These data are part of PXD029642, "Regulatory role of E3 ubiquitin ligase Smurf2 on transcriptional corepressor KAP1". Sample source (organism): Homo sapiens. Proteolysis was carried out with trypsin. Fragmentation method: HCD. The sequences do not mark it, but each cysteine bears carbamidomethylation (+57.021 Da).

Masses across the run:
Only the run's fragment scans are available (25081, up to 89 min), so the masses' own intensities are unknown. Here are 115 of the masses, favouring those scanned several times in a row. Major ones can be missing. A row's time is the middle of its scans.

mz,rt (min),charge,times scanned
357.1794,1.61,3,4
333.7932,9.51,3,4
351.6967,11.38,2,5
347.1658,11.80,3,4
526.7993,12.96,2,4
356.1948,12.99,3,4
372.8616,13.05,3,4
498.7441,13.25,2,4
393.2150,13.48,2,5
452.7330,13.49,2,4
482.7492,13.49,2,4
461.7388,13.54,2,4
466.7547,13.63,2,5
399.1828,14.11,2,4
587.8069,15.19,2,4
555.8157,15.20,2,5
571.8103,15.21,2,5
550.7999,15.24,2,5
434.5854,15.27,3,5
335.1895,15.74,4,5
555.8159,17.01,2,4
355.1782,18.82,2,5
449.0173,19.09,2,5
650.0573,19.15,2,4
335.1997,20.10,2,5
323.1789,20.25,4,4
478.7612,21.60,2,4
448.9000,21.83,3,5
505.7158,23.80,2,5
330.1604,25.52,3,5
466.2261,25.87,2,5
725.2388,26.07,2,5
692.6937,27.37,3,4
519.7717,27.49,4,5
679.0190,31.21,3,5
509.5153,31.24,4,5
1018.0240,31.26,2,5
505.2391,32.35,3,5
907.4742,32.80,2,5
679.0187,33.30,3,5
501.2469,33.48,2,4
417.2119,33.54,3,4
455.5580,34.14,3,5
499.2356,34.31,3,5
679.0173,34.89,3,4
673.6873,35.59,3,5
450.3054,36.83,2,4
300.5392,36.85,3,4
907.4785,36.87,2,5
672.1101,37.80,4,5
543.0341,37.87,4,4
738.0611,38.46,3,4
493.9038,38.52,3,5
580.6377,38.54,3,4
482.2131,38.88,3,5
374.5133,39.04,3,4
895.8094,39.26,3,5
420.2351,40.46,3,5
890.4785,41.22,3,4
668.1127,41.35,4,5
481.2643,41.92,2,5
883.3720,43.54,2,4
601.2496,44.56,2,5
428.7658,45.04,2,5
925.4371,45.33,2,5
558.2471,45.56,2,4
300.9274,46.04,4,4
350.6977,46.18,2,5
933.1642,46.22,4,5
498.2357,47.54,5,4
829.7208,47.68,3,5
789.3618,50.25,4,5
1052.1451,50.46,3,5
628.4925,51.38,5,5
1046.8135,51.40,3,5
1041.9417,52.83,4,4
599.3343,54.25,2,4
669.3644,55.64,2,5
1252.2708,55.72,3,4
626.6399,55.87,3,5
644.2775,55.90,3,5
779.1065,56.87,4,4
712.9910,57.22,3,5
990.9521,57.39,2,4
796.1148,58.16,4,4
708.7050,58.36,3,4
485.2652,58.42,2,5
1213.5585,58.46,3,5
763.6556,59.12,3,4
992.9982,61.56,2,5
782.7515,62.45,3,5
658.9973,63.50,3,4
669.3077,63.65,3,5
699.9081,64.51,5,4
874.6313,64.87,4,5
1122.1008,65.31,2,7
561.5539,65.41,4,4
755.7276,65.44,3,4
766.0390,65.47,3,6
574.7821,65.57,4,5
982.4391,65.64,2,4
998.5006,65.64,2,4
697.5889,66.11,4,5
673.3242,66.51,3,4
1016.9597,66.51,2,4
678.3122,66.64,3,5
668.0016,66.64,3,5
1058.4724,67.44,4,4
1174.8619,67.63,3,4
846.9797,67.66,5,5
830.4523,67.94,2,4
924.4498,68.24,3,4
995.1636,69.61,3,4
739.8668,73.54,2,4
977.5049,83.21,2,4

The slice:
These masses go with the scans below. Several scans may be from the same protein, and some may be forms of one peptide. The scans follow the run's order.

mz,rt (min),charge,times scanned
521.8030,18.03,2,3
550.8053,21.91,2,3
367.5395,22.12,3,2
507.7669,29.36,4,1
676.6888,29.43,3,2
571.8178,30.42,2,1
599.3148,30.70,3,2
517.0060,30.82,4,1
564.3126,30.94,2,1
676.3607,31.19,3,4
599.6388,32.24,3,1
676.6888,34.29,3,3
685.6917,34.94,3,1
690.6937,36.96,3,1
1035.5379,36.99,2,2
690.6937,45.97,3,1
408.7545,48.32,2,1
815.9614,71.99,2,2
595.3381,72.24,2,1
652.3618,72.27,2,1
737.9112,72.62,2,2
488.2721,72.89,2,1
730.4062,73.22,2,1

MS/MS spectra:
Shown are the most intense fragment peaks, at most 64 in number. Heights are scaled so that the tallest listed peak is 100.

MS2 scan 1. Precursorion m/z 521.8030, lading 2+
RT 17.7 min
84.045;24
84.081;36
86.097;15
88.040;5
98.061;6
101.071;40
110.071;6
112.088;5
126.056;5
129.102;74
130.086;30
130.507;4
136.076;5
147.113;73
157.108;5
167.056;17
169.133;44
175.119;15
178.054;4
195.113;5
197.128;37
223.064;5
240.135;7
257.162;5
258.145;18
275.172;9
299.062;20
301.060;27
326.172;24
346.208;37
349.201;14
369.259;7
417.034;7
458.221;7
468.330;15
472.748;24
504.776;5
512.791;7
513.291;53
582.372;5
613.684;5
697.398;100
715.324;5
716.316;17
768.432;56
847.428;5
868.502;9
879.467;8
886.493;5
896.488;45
Marked peaks:
y1 147.113
y2 275.172
y3 346.208
y8 886.493
b3 369.259
b4 468.330
b5 582.372
b6 697.398
b6^2 349.201
b7 768.432
b8 896.488
y1-H2O 129.102
y1-NH3 130.086
y2-H2O 257.162
y2-NH3 258.145
y8-H2O 868.502
b8-NH3 879.467
precursor-H2O^2 512.791
precursor-NH3^2 513.291
imm(Q-NH3) 84.045
imm(K-NH3) 84.081
imm(L/I) 86.097
imm(D) 88.040
imm(Q) 101.071
imm(R-NH3) 112.088
Proposed peptide: RVLVNDAQK - 99%

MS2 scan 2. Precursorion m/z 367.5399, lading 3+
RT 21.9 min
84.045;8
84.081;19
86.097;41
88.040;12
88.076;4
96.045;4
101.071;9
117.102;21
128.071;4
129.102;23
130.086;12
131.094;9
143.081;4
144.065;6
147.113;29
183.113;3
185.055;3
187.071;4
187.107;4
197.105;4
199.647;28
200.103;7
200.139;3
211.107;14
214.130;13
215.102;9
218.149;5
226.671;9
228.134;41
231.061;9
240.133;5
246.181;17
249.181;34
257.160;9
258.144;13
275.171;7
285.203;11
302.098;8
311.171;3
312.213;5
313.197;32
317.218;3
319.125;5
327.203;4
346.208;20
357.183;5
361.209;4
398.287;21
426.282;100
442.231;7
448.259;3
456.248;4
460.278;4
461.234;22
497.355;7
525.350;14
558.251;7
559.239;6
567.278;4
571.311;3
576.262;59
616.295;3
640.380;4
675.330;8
Against scan 1, the neutral mass is about 58.01 Da heavier. Shared peaks include that scan's y1, y2 and y3. Moved by the same mass: scan 1's b5 to 640.380 (b6 here).
Marked peaks:
y1 147.113
y2 275.171
y3 346.208
y4 461.234
y5 576.262
y6 675.330
b2 214.130
b3 313.197
b4 426.282
b5 525.350
b6 640.380
y1-H2O 129.102
y1-NH3 130.086
y2-H2O 257.160
y2-NH3 258.144
y5-H2O 558.251
y5-NH3 559.239
b2-NH3 197.105
a3 285.203
a4 398.287
a5 497.355
int(DA) 187.071
int(VN(deam)-CO) 187.107
int(AQ) 200.103
int(VN(deam)) 215.102
int(N(deam)D) 231.061
int(N(deam)DA) 302.098
imm(Q-NH3) 84.045
imm(K-NH3) 84.081
imm(L/I) 86.097
imm(D) 88.040
imm(Q) 101.071
Proposed peptide: GRVLVN(deam)DAQK - 99%

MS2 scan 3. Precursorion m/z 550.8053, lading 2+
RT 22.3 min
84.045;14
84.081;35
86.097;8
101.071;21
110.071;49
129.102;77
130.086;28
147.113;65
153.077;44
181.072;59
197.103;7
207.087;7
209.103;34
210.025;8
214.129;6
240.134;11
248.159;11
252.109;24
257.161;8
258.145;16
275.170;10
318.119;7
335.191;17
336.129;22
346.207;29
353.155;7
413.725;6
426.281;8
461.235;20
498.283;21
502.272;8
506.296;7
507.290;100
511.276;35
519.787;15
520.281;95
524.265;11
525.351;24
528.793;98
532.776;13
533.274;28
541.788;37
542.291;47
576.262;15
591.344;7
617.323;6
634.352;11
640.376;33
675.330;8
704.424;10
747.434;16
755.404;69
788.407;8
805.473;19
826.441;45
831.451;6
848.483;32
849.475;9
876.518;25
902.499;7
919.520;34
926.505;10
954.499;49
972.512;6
Same neutral mass as scan 2, at another charge and at about the same time. Shared peaks include that scan's b5, b6, y1, y2, y3, y4, y5 and y6.
Marked peaks:
y1 147.113
y2 275.170
y3 346.207
y4 461.235
y5 576.262
y6 675.330
y7 788.407
b2 214.129
b4 426.281
b5 525.351
b6 640.376
b7 755.404
b8 826.441
b8^2 413.725
b9 954.499
y1-H2O 129.102
y1-NH3 130.086
y2-H2O 257.161
y2-NH3 258.145
b2-NH3 197.103
a9 926.505
precursor-NH3^2 542.291
imm(Q-NH3) 84.045
imm(K-NH3) 84.081
imm(L/I) 86.097
imm(Q) 101.071
Proposed peptide: GRVLVN(deam)DAQK - 99%

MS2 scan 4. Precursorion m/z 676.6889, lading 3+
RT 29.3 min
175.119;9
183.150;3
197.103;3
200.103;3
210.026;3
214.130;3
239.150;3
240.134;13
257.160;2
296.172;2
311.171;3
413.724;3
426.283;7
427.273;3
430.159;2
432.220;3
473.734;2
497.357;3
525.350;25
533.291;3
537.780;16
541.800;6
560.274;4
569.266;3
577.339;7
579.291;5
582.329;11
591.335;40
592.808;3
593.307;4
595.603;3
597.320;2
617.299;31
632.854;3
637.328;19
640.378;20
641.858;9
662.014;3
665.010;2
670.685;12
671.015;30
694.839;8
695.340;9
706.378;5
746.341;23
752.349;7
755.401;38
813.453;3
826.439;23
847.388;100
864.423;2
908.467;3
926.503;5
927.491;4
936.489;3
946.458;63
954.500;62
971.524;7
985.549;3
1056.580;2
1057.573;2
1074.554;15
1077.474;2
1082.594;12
Compared with scan 2, this peptide measures about 927.45 Da heavier. The peaks in common include that scan's b2, b4, b5 and b6. Shifted by that mass: that scan's y1 to 1074.554 (y9 here).
Marked peaks:
y1 175.119
y3 432.220
y4 560.274
y5 617.299
y6 746.341
y7 847.388
y8 946.458
y8^2 473.734
y9 1074.554
y9^2 537.780
y11^2 637.328
y12^2 694.839
y13^2 752.349
b2 214.130
b4 426.283
b5 525.350
b6 640.378
b7 755.401
b8 826.439
b8^2 413.724
b9 954.500
b10 1082.594
b10^2 541.800
b11^2 591.335
b12^2 641.858
b13^2 706.378
y10-H2O^2 592.808
b2-NH3 197.103
b3-NH3 296.172
b9-H2O 936.489
b10-NH3^2 533.291
b11-H2O^2 582.329
b12-H2O^2 632.854
a5 497.357
a9 926.503
precursor-H2O^3 670.685
precursor-NH3^3 671.015
int(AQ) 200.103
int(QK) 257.160
int(N(deam)DAQ) 430.159
y10-H2O^2 13C 593.307
y12^2 13C 695.340
Proposed peptide: GRVLVN(deam)DAQKVTEGQQER - 99%

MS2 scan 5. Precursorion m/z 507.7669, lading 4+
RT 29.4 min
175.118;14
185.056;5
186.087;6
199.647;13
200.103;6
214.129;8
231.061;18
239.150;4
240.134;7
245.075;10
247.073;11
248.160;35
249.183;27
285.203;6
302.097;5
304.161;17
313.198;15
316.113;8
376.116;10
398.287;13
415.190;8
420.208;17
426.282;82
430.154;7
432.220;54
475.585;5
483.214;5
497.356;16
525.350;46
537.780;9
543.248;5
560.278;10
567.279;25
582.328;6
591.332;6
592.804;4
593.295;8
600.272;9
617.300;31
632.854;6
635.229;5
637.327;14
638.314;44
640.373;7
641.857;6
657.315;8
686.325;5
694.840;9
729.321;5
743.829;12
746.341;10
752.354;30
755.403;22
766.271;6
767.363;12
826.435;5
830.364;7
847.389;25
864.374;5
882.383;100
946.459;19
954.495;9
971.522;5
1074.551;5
The same neutral mass as scan 4, in a different charge state and at about the same time. Recurring here: that scan's y6, y7, y8, y9, y9^2, y11^2, y12^2 and y13^2.
Marked peaks:
y1 175.118
y2 304.161
y3 432.220
y4 560.278
y5 617.300
y6 746.341
y7 847.389
y8 946.459
y9 1074.551
y9^2 537.780
y11^2 637.327
y12^2 694.840
y13^2 752.354
b2 214.129
b3 313.198
b4 426.282
b5 525.350
b6 640.373
b7 755.403
b8 826.435
b9 954.495
b11^2 591.332
b12^2 641.857
y3-NH3 415.190
y4-NH3 543.248
y5-NH3 600.272
y6-NH3 729.321
y7-NH3 830.364
y10-H2O^2 592.804
y10-NH3^2 593.295
y12-NH3^2 686.325
b11-H2O^2 582.328
b12-H2O^2 632.854
a3 285.203
a4 398.287
a5 497.356
int(GQ) 186.087
int(AQ) 200.103
int(N(deam)D) 231.061
int(N(deam)DA) 302.097
int(N(deam)DAQ) 430.154
Proposed peptide: GRVLVN(deam)DAQKVTEGQQER - 99%

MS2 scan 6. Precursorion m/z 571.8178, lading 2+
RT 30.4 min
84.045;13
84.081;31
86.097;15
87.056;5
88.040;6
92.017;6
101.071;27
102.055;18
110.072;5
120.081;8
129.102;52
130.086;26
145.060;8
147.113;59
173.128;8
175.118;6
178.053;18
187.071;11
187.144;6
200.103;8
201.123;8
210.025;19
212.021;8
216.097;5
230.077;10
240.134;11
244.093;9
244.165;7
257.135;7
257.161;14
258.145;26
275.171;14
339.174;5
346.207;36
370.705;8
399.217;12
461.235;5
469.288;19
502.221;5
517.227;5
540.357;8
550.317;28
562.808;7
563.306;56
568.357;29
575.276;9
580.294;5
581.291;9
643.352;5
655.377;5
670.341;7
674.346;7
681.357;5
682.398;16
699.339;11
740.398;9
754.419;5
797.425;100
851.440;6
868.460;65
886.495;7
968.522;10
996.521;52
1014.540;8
Relative to scan 2, the neutral mass is about 42.02 Da heavier. Shared peaks include scan 2's y1, y2, y3 and y4. Moved by the same mass: scan 2's b6 to 682.398.
Marked peaks:
y1 147.113
y2 275.171
y3 346.207
y4 461.235
y5 575.276
y6 674.346
y8 886.495
b2 257.135
b4 469.288
b5 568.357
b6 682.398
b7 797.425
b7^2 399.217
b8 868.460
b9 996.521
y1-H2O 129.102
y1-NH3 130.086
y2-H2O 257.161
y2-NH3 258.145
b3-NH3 339.174
b8-NH3 851.440
a5 540.357
a9 968.522
precursor-H2O^2 562.808
precursor-NH3^2 563.306
int(DA) 187.071
int(AQ) 200.103
int(ND) 230.077
imm(Q-NH3) 84.045
imm(K-NH3) 84.081
imm(L/I) 86.097
imm(N) 87.056
imm(D) 88.040
imm(Q) 101.071
Proposed peptide: (carb)-GRVLVNDAQK - 85% / something unlisted - 15%

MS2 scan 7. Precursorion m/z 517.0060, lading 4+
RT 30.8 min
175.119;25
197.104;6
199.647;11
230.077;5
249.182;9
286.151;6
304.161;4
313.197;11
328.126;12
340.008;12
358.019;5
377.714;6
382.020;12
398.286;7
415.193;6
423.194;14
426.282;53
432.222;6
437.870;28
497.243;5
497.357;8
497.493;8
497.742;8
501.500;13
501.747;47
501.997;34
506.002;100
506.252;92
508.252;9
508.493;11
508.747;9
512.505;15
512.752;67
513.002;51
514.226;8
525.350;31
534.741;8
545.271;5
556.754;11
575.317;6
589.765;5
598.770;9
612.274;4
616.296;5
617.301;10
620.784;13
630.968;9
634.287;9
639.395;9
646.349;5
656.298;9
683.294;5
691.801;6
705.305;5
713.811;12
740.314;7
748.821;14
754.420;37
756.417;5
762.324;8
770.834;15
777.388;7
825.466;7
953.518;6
Relative to scan 4, the neutral mass is about 36.95 Da heavier. Shared peaks include that scan's b4, b5, y1, y3 and y5. Moved by the same mass, divided by the ion's charge: scan 4's y13^2 to 770.834.
Marked peaks:
y1 175.119
y2 304.161
y3 432.222
y5 617.301
y9^2 556.754
y10^2 620.784
y11^2 656.298
y11^3 437.870
y12^2 713.811
y13^2 770.834
y13^3 514.226
b3 313.197
b4 426.282
b5 525.350
b6 639.395
b7 754.420
b7^2 377.714
b8 825.466
b9 953.518
b15^3 545.271
b17^3 630.968
y2-H2O 286.151
y3-NH3 415.193
y10-NH3^2 612.274
y12-NH3^2 705.305
y13-NH3^2 762.324
b2-NH3 197.104
a4 398.286
a5 497.357
precursor-H2O^4 512.505
precursor-NH3^4 512.752
int(ND) 230.077
precursor-NH3^4 13C 513.002
Proposed peptide: GRVLVNDAQKVTEGQQER and a calcium ion in place of two protons (+37.947 Da), position not fixed by the fragments - 90%

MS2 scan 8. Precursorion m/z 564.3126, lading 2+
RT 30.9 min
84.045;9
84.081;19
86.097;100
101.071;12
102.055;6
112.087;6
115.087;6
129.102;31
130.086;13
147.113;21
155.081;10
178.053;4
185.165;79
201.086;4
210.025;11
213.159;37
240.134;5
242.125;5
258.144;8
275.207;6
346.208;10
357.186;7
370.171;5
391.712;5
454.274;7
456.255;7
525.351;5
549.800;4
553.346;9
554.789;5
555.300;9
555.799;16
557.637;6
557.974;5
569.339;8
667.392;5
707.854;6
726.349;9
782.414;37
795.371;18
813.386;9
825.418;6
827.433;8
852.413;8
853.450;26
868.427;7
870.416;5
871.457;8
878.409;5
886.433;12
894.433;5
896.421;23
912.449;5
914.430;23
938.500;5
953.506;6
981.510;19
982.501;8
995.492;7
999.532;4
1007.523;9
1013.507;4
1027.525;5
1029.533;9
Marked peaks:
y1 147.113
y3 346.208
b2 242.125
b4 454.274
b5 553.346
b6 667.392
b7 782.414
b7^2 391.712
b8 853.450
b9 981.510
y1-H2O 129.102
y1-NH3 130.086
y2-NH3 258.144
a5 525.351
precursor-H2O^2 555.300
precursor-NH3^2 555.799
imm(Q-NH3) 84.045
imm(K-NH3) 84.081
imm(L/I) 86.097
imm(Q) 101.071
imm(R-NH3) 112.087
Proposed peptide: (fo)-GRVLVNDAQK - 35% / something unlisted - 65%

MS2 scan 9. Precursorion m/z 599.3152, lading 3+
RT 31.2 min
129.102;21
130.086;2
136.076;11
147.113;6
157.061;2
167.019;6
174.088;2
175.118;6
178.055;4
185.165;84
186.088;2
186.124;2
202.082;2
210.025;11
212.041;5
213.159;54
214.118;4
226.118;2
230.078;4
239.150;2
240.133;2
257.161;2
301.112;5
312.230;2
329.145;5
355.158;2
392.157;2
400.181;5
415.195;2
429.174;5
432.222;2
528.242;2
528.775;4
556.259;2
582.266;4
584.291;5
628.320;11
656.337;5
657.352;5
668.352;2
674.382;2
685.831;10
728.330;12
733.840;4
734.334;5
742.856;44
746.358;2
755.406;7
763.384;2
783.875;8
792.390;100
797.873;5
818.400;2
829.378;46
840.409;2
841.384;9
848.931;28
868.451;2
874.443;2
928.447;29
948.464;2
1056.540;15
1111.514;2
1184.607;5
Marked peaks:
y1 175.118
y3 432.222
y6 728.330
y7 829.378
y7^2 415.195
y8 928.447
y9 1056.540
y9^2 528.775
y10 1184.607
y11^2 628.320
y12^2 685.831
y13^2 742.856
y14^2 792.390
y15^2 848.931
b2 213.159
b3 312.230
y10-NH3^2 584.291
y14-NH3^2 783.875
a2 185.165
int(GQ) 186.088
int(VN-CO) 186.124
int(ND-CO) 202.082
int(VN) 214.118
int(ND) 230.078
int(QK) 257.161
int(NDA) 301.112
int(VND) 329.145
int(VNDA) 400.181
int(NDAQ) 429.174
Proposed peptide: VLVNDAQKVTE(-h2o)GQQER - 55% / VLVNDAQKVTEGQQE(-h2o)R - 20% / something unlisted - 25%
The fragments leave the site open.

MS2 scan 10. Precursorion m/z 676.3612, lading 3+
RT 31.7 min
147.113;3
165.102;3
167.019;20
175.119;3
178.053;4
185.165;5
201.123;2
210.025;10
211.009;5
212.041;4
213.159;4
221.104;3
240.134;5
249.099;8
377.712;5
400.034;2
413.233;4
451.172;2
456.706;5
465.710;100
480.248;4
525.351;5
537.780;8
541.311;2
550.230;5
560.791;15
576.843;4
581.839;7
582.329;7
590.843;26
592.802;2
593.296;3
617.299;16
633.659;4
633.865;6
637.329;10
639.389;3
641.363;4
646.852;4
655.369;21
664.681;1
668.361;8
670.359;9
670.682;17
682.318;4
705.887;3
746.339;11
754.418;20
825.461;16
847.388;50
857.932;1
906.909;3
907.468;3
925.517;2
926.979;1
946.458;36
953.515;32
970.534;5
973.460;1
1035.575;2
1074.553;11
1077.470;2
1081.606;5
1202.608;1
Relative to scan 5, the neutral mass is about 0.98 Da lighter. Recurring here: that scan's y1, y5, y6, y7, y8, y9, y9^2 and y11^2. Shifted by that mass, divided by the ion's charge: that scan's b6 to 639.389, b7 to 754.418, b8 to 825.461, b9 to 953.515, b11^2 to 590.843.
Marked peaks:
y1 175.119
y5 617.299
y6 746.339
y7 847.388
y8 946.458
y9 1074.553
y9^2 537.780
y10 1202.608
y11^2 637.329
y15^2 857.932
y16^2 907.468
b5 525.351
b6 639.389
b7 754.418
b7^2 377.712
b8 825.461
b8^2 413.233
b9 953.515
b10 1081.606
b10^2 541.311
b11^2 590.843
b12^2 641.363
b13^2 705.887
b17^2 926.979
y10-H2O^2 592.802
y10-NH3^2 593.296
b11-H2O^2 581.839
b11-NH3^2 582.329
a9 925.517
precursor-H2O^3 670.359
precursor-NH3^3 670.682
int(VL-CO) 185.165
int(VT) 201.123
int(VL) 213.159
Proposed peptide: GRVLVNDAQKVTEGQQER - 99%

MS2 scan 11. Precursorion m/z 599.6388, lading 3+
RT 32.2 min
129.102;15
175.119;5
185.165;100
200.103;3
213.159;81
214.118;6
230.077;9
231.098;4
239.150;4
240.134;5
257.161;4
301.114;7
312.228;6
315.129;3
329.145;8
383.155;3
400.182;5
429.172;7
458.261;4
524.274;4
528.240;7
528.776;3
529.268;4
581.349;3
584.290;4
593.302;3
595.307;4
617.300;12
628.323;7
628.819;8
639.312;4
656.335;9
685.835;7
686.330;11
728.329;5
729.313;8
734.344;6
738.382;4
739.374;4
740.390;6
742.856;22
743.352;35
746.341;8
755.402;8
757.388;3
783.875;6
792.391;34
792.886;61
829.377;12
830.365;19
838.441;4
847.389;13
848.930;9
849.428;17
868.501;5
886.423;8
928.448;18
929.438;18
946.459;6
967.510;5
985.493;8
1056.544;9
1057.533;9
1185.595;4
Marked peaks: no ion series assigned
Proposed peptide: no confident match

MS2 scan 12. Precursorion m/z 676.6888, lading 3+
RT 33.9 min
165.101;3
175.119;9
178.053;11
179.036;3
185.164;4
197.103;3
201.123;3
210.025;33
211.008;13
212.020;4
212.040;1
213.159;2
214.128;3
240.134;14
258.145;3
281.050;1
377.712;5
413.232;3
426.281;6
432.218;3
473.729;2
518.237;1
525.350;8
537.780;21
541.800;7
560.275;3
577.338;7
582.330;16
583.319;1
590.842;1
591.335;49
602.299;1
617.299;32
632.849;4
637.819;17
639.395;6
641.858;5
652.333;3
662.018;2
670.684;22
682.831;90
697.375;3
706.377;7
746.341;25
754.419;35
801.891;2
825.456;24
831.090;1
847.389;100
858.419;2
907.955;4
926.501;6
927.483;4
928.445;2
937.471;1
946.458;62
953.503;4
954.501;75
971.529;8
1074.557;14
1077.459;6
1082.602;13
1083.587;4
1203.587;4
The same precursor as scan 4, but 5 min later. A modification may sit on another residue here, which would move the fragments between the two sites. The peaks in common include scan 4's y4, y5, y6, y7, y8, y8^2, y9 and y9^2.
Marked peaks:
y1 175.119
y3 432.218
y4 560.275
y5 617.299
y6 746.341
y7 847.389
y8 946.458
y8^2 473.729
y9 1074.557
y9^2 537.780
y10 1203.587
y10^2 602.299
y11^2 637.819
y14^2 801.891
y15^2 858.419
y16^2 907.955
b2 214.128
b4 426.281
b5 525.350
b6 639.395
b7 754.419
b7^2 377.712
b8 825.456
b8^2 413.232
b9 954.501
b10 1082.602
b10^2 541.800
b11^2 591.335
b12^2 641.858
b13^2 706.377
b17^2 927.483
y8-H2O 928.445
b2-NH3 197.103
b9-NH3 937.471
b11-H2O^2 582.330
b12-H2O^2 632.849
b13-H2O^2 697.375
a9 926.501
precursor-H2O^3 670.684
int(VL-CO) 185.164
int(VT) 201.123
int(VL) 213.159
int(Q(deam)K) 258.145
Proposed peptide: GRVLVNDAQ(deam)KVTEGQQER - 99%

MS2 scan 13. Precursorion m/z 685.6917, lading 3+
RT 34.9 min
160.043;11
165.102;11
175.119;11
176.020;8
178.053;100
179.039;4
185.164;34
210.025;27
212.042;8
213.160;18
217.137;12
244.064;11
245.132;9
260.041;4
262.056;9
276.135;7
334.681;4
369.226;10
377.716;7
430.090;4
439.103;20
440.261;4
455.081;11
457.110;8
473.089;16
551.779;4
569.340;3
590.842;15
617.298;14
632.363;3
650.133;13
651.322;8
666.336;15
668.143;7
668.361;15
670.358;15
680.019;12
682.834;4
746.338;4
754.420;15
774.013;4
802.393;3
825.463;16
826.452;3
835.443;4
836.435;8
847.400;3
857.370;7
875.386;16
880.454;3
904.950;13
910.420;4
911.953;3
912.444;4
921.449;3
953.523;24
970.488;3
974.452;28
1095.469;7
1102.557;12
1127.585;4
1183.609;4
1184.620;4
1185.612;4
Marked peaks:
y1 175.119
y5 617.298
y6 746.338
y7 875.386
y8 974.452
y9 1102.557
y9^2 551.779
y11^2 651.322
b7 754.420
b7^2 377.716
b8 825.463
b9 953.523
b11^2 590.842
y7-H2O 857.370
precursor-NH3^3 680.019
Proposed peptide: GRVLVNDAQKVT(fo)EGQQER - 40% / something unlisted - 60%

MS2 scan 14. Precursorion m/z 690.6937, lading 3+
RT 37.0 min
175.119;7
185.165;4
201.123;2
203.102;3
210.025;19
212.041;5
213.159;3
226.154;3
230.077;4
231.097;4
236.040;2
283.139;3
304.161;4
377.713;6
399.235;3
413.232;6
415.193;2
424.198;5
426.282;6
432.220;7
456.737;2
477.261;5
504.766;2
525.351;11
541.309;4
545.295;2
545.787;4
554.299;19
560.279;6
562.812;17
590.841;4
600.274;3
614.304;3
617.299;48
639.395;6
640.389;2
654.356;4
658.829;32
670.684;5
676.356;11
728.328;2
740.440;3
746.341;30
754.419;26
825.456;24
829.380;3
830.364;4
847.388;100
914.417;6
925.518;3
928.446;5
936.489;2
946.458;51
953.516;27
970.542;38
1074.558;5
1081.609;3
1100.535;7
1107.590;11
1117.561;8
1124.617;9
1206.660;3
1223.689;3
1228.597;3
Compared with scan 10, this peptide measures about 43.00 Da heavier. Shared peaks include that scan's b8, b8^2, b9, y1, y5, y6, y7 and y8. Moved by the same mass, divided by the ion's charge: scan 10's b10 to 1124.617, b10^2 to 562.812, y9 to 1117.561, y11^2 to 658.829.
Marked peaks:
y1 175.119
y2 304.161
y3 432.220
y4 560.279
y5 617.299
y6 746.341
y7 847.388
y7^2 424.198
y8 946.458
y9 1117.561
y11^2 658.829
b4 426.282
b5 525.351
b6 639.395
b7 754.419
b7^2 377.713
b8 825.456
b8^2 413.232
b9 953.516
b9^2 477.261
b10 1124.617
b10^2 562.812
b11 1223.689
y3-NH3 415.193
y5-NH3 600.274
y6-H2O 728.328
y7-H2O 829.380
y7-NH3 830.364
y8-H2O 928.446
y9-NH3 1100.535
y10-NH3 1228.597
y10-H2O^2 614.304
b9-NH3 936.489
b10-NH3 1107.590
b10-NH3^2 554.299
b11-NH3 1206.660
b12-NH3^2 654.356
a9 925.518
int(VL-CO) 185.165
int(VT) 201.123
int(TE-CO) 203.102
int(VL) 213.159
int(ND) 230.077
int(TE) 231.097
int(QK(carb)V) 399.235
Proposed peptide: GRVLVNDAQK(carb)VTEGQQER - 90%

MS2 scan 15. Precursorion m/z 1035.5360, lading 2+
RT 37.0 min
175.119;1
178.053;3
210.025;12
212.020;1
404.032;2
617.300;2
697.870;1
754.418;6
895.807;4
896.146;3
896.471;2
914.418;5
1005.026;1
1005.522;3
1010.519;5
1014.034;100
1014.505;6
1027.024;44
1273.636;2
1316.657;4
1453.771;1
Marked peaks:
y1 175.119
y5 617.300
y11 1316.657
b7 754.418
b13 1453.771
precursor-NH3^2 1027.024
Proposed peptide: GRVLVNDAQK(carb)VTEGQQER - 35% / something unlisted - 65%

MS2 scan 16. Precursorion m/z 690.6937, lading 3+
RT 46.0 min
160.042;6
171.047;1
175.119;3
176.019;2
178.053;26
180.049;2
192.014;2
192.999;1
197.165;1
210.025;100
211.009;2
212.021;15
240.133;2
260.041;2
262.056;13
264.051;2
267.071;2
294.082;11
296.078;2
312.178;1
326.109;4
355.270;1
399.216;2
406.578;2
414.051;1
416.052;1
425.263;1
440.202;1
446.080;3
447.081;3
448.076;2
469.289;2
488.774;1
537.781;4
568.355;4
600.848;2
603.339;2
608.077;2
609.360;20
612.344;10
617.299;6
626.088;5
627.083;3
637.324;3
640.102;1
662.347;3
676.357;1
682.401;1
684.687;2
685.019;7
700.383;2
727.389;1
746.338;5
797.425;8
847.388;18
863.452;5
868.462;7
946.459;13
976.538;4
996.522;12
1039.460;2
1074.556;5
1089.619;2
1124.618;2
The same precursor as scan 14, but 9 min later. A modification may sit on another residue here, which would move the fragments between the two sites. Recurring here: that scan's b10, y1, y5, y6, y7 and y8.
Marked peaks:
y1 175.119
y5 617.299
y6 746.338
y7 847.388
y8 946.459
y9 1074.556
y9^2 537.781
y11^2 637.324
b4 469.289
b5 568.355
b6 682.401
b7 797.425
b7^2 399.216
b8 868.462
b9 996.522
b10 1124.618
b11^2 612.344
b13^2 727.389
b11-H2O^2 603.339
precursor-H2O^3 684.687
precursor-NH3^3 685.019
Proposed peptide: (carb)-GRVLVNDAQKVTEGQQER - 65% / something unlisted - 35%

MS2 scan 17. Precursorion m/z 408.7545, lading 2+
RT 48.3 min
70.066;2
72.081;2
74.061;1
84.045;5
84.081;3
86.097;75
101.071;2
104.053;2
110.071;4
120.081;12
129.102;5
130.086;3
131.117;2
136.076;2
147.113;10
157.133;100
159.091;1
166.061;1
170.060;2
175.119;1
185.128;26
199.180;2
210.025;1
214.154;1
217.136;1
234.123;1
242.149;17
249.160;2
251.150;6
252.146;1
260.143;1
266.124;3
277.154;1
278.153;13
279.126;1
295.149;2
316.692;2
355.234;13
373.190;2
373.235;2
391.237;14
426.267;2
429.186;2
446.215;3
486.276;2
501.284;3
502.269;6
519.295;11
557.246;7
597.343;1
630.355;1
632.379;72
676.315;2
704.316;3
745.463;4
Marked peaks:
y1 147.113
y2 278.153
y3 391.237
y4 519.295
y5 632.379
y5^2 316.692
y6 745.463
y6^2 373.235
b2 185.128
b4 426.267
y1-H2O 129.102
y1-NH3 130.086
y2-H2O 260.143
y4-H2O 501.284
y4-NH3 502.269
a2 157.133
int(LQ-CO) 214.154
int(LQ) 242.149
int(ILQ) 355.234
int(QIM) 373.190
int(LQIM) 486.276
imm(Q-NH3) 84.045
imm(K-NH3) 84.081
imm(L/I) 86.097
imm(Q) 101.071
imm(M) 104.053
Proposed peptide: AILQIMK - 99%

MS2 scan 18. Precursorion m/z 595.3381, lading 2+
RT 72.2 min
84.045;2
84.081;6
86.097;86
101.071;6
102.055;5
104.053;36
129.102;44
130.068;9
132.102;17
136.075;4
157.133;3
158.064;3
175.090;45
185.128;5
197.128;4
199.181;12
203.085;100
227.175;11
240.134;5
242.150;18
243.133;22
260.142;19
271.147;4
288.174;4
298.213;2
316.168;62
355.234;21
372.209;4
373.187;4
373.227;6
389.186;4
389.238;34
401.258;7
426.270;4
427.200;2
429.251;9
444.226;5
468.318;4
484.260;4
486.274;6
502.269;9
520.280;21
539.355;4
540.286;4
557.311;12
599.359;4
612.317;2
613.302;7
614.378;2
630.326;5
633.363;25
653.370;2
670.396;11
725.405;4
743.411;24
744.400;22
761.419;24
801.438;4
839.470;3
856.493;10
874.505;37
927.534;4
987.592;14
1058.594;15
Marked peaks:
y1 132.102
y3 389.238
y4 520.280
y5 633.363
y6 761.419
y7 874.505
y8 987.592
b2 203.085
b3 316.168
b4 429.251
b5 557.311
b6 670.396
b7 801.438
y2-H2O 243.133
y3-NH3 372.209
y4-H2O 502.269
y6-H2O 743.411
y6-NH3 744.400
y7-H2O 856.493
b5-NH3 540.286
b6-NH3 653.370
a2 175.090
a3 288.174
a4 401.258
int(AI-CO) 157.133
int(AI) 185.128
int(IL-CO) 199.181
int(IL) 227.175
int(LQ) 242.150
int(MK) 260.142
int(AIL) 298.213
int(ILQ) 355.234
int(QIM) 373.187
int(IMK) 373.227
int(MKE) 389.186
int(AILQ) 426.270
int(ILQI) 468.318
int(LQIM) 486.274
imm(E-H2O) 84.045
imm(K-NH3) 84.081
imm(L/I) 86.097
imm(Q) 101.071
imm(E) 102.055
imm(M) 104.053
Proposed peptide: MAILQIMKEL - 99%

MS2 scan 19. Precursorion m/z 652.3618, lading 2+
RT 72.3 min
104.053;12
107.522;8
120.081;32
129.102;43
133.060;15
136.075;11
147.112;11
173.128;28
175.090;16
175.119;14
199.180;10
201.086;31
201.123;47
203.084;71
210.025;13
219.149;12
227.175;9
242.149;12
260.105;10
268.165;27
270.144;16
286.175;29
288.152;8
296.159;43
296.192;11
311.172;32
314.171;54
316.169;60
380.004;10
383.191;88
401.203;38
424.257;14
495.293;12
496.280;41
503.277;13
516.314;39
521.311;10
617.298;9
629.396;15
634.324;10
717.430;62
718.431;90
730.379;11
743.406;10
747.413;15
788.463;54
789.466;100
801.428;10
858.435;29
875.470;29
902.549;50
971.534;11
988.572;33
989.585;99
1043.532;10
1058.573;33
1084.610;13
Relative to scan 18, the neutral mass is about 114.05 Da heavier. Shared peaks include scan 18's b2, b3 and b7. Shifted by that mass: that scan's y3 to 503.277 (y4 here), y4 to 634.324 (y5 here), y5 to 747.413 (y6 here), y6 to 875.470 (y7 here).
Marked peaks:
y1 133.060
y4 503.277
y5 634.324
y6 747.413
y7 875.470
b2 203.084
b3 316.169
b7 801.428
b9 1058.573
y5-NH3 617.298
y6-NH3 730.379
y7-NH3 858.435
y8-NH3 971.534
y9-NH3 1084.610
a2 175.090
imm(M) 104.053
Proposed peptide: MAILQIMKELN - 99%

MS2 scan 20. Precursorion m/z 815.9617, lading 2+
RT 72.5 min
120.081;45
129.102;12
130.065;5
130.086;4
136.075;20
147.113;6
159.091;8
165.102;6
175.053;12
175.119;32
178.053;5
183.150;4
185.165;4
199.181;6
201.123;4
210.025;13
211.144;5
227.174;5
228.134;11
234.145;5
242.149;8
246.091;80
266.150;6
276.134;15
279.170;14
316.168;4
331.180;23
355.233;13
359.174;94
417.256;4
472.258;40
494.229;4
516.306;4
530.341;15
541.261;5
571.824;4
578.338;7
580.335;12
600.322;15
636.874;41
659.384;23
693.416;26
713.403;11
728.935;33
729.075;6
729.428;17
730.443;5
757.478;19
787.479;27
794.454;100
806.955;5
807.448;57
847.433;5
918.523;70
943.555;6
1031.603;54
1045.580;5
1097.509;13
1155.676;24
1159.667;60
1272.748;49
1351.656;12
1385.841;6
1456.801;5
Marked peaks:
y1 175.119
y3 417.256
y4 530.341
y5 659.384
y6 787.479
y7 918.523
y8 1031.603
y8^2 516.306
y9 1159.667
y9^2 580.335
y10 1272.748
y10^2 636.874
y11 1385.841
y11^2 693.416
y12^2 728.935
b1 175.053
b2 246.091
b3 359.174
b4 472.258
b5 600.322
b6 713.403
b12 1456.801
y9-NH3^2 571.824
a3 331.180
precursor-H2O^2 806.955
precursor-NH3^2 807.448
int(IL-CO) 199.181
int(IL) 227.174
int(LN) 228.134
int(LQ) 242.149
int(ILQ) 355.233
Proposed peptide: (carb)-MAILQIMKELNKR - 90%

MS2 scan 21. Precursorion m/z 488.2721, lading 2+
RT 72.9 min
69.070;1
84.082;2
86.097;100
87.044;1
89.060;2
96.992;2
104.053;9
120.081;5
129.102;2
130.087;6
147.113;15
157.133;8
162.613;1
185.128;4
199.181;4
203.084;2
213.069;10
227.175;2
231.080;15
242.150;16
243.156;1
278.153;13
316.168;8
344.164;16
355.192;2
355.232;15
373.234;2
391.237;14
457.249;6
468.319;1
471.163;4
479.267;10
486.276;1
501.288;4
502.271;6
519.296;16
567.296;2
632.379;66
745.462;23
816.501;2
Relative to scan 17, the neutral mass is about 159.04 Da heavier. Recurring here: that scan's y1, y2, y3, y4, y5, y6 and y6^2. Shifted by that mass: that scan's b2 to 344.164 (b3 here).
Marked peaks:
y1 147.113
y2 278.153
y3 391.237
y4 519.296
y5 632.379
y6 745.462
y6^2 373.234
y7 816.501
b2 231.080
b3 344.164
b4 457.249
y1-H2O 129.102
y1-NH3 130.087
y4-H2O 501.288
y4-NH3 502.271
b2-H2O 213.069
b5-H2O 567.296
a2 203.084
a3 316.168
precursor-H2O^2 479.267
int(AI-CO) 157.133
int(AI) 185.128
int(IL-CO) 199.181
int(IL) 227.175
int(LQ) 242.150
int(ILQ) 355.232
int(ILQI) 468.319
int(LQIM) 486.276
imm(K-NH3) 84.082
imm(L/I) 86.097
imm(M) 104.053
Proposed peptide: (fo)-MAILQIMK - 85% / something unlisted - 15%

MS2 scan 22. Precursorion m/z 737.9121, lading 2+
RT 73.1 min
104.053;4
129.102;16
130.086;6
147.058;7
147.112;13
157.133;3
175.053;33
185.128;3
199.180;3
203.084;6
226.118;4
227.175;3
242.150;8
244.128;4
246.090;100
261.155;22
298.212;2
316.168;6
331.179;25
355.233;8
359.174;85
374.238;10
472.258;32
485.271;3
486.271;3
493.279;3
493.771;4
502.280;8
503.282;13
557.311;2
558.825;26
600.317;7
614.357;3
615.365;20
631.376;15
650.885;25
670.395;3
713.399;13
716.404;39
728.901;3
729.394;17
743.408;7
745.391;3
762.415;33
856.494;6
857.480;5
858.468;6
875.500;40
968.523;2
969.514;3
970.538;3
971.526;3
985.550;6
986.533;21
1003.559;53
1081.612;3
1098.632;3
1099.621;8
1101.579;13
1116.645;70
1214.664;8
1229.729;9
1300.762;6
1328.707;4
Compared with scan 20, this peptide measures about 156.10 Da lighter. The peaks in common include that scan's b1, b2, b3, b4, b5 and b6. Shifted by that mass: that scan's y3 to 261.155 (y2 here), y4 to 374.238 (y3 here), y5 to 503.282 (y4 here), y6 to 631.376 (y5 here), y7 to 762.415 (y6 here).
Marked peaks:
y1 147.112
y2 261.155
y3 374.238
y4 503.282
y5 631.376
y6 762.415
y7 875.500
y8 1003.559
y8^2 502.280
y9 1116.645
y9^2 558.825
y10 1229.729
y10^2 615.365
y11 1300.762
y11^2 650.885
b1 175.053
b2 246.090
b3 359.174
b4 472.258
b5 600.317
b6 713.399
b9 1101.579
b10 1214.664
b11 1328.707
y1-H2O 129.102
y1-NH3 130.086
y2-NH3 244.128
y4-H2O 485.271
y6-NH3 745.391
y7-NH3 858.468
y8-H2O 985.550
y8-NH3 986.533
y8-H2O^2 493.279
y8-NH3^2 493.771
y9-H2O 1098.632
y9-NH3 1099.621
a1 147.058
a3 331.179
precursor-H2O^2 728.901
precursor-NH3^2 729.394
int(AI-CO) 157.133
int(AI) 185.128
int(IL-CO) 199.180
int(IL) 227.175
int(LQ) 242.150
int(AIL) 298.212
int(ILQ) 355.233
int(LQIM) 486.271
imm(M) 104.053
Proposed peptide: (carb)-MAILQIMKELNK - 90%

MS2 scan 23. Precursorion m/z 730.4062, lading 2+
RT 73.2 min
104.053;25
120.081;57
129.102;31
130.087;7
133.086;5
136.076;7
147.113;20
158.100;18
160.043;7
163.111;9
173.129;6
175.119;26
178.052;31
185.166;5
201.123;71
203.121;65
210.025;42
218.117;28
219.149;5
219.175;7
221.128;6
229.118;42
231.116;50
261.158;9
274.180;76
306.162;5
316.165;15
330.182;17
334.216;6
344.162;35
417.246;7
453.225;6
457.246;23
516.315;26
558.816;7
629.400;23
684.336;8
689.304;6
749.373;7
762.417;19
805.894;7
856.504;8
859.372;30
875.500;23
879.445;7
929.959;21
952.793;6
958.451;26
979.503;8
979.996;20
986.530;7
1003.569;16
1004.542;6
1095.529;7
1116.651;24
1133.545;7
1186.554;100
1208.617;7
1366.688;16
Against scan 21, the neutral mass is about 484.27 Da heavier. Recurring here: that scan's b3, b4 and y1. Shifted by that mass: that scan's y2 to 762.417 (y6 here), y3 to 875.500 (y7 here), y4 to 1003.569 (y8 here), y5 to 1116.651 (y9 here).
Marked peaks:
y1 147.113
y2 261.158
y6 762.417
y7 875.500
y8 1003.569
y9 1116.651
y9^2 558.816
b1 160.043
b3 344.162
b4 457.246
y1-H2O 129.102
y1-NH3 130.087
y8-NH3 986.530
a3 316.165
imm(M) 104.053
Proposed peptide: (fo)-MAILQIMKELNK - 80% / something unlisted - 20%

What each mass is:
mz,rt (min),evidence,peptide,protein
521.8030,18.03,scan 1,RVLVNDAQK,TRIM28
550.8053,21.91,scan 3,GRVLVN(deam)DAQK,TRIM28
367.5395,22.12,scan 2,GRVLVN(deam)DAQK,TRIM28
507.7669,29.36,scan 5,GRVLVN(deam)DAQKVTEGQQER,TRIM28
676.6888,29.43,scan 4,GRVLVN(deam)DAQKVTEGQQER,TRIM28
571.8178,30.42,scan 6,(carb)-GRVLVNDAQK,TRIM28
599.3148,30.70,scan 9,VLVNDAQKVTE(-h2o)GQQER (uncertain),"TRIM28, if the peptide is right"
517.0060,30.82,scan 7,"GRVLVNDAQKVTEGQQER plus a calcium ion in place of two protons (+37.947 Da), site not determined",TRIM28
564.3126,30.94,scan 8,(fo)-GRVLVNDAQK (only a guess),"TRIM28, if the peptide is right"
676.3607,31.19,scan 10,GRVLVNDAQKVTEGQQER,TRIM28
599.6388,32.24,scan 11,not assigned,-
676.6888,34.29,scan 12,GRVLVNDAQ(deam)KVTEGQQER,TRIM28
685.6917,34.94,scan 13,GRVLVNDAQKVT(fo)EGQQER (only a guess),"TRIM28, if the peptide is right"
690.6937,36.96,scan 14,GRVLVNDAQK(carb)VTEGQQER,TRIM28
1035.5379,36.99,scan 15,GRVLVNDAQK(carb)VTEGQQER (only a guess),"TRIM28, if the peptide is right"
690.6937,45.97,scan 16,(carb)-GRVLVNDAQKVTEGQQER (uncertain),"TRIM28, if the peptide is right"
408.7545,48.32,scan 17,AILQIMK,TRIM28 (or a close relative)
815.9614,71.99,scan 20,(carb)-MAILQIMKELNKR,TRIM28
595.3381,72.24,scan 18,MAILQIMKEL,TRIM28
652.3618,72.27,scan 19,MAILQIMKELN,TRIM28
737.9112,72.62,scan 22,(carb)-MAILQIMKELNK,TRIM28
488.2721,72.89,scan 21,(fo)-MAILQIMK,TRIM28
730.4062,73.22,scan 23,(fo)-MAILQIMKELNK (uncertain),"TRIM28, if the peptide is right"

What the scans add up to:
- Scans 1, 2, 3, 4, 5, 6, 7, 10, 12, 14, 17, 18, 19, 20, 21 and 22: 9 peptides of Transcription intermediary factor 1-beta (TRIM28, Q13263). These scans cover residues 297-327 of its 835 residues. 1 of the peptides could also come from a close relative. Scans 8, 9, 13, 15, 16 and 23 may belong here too.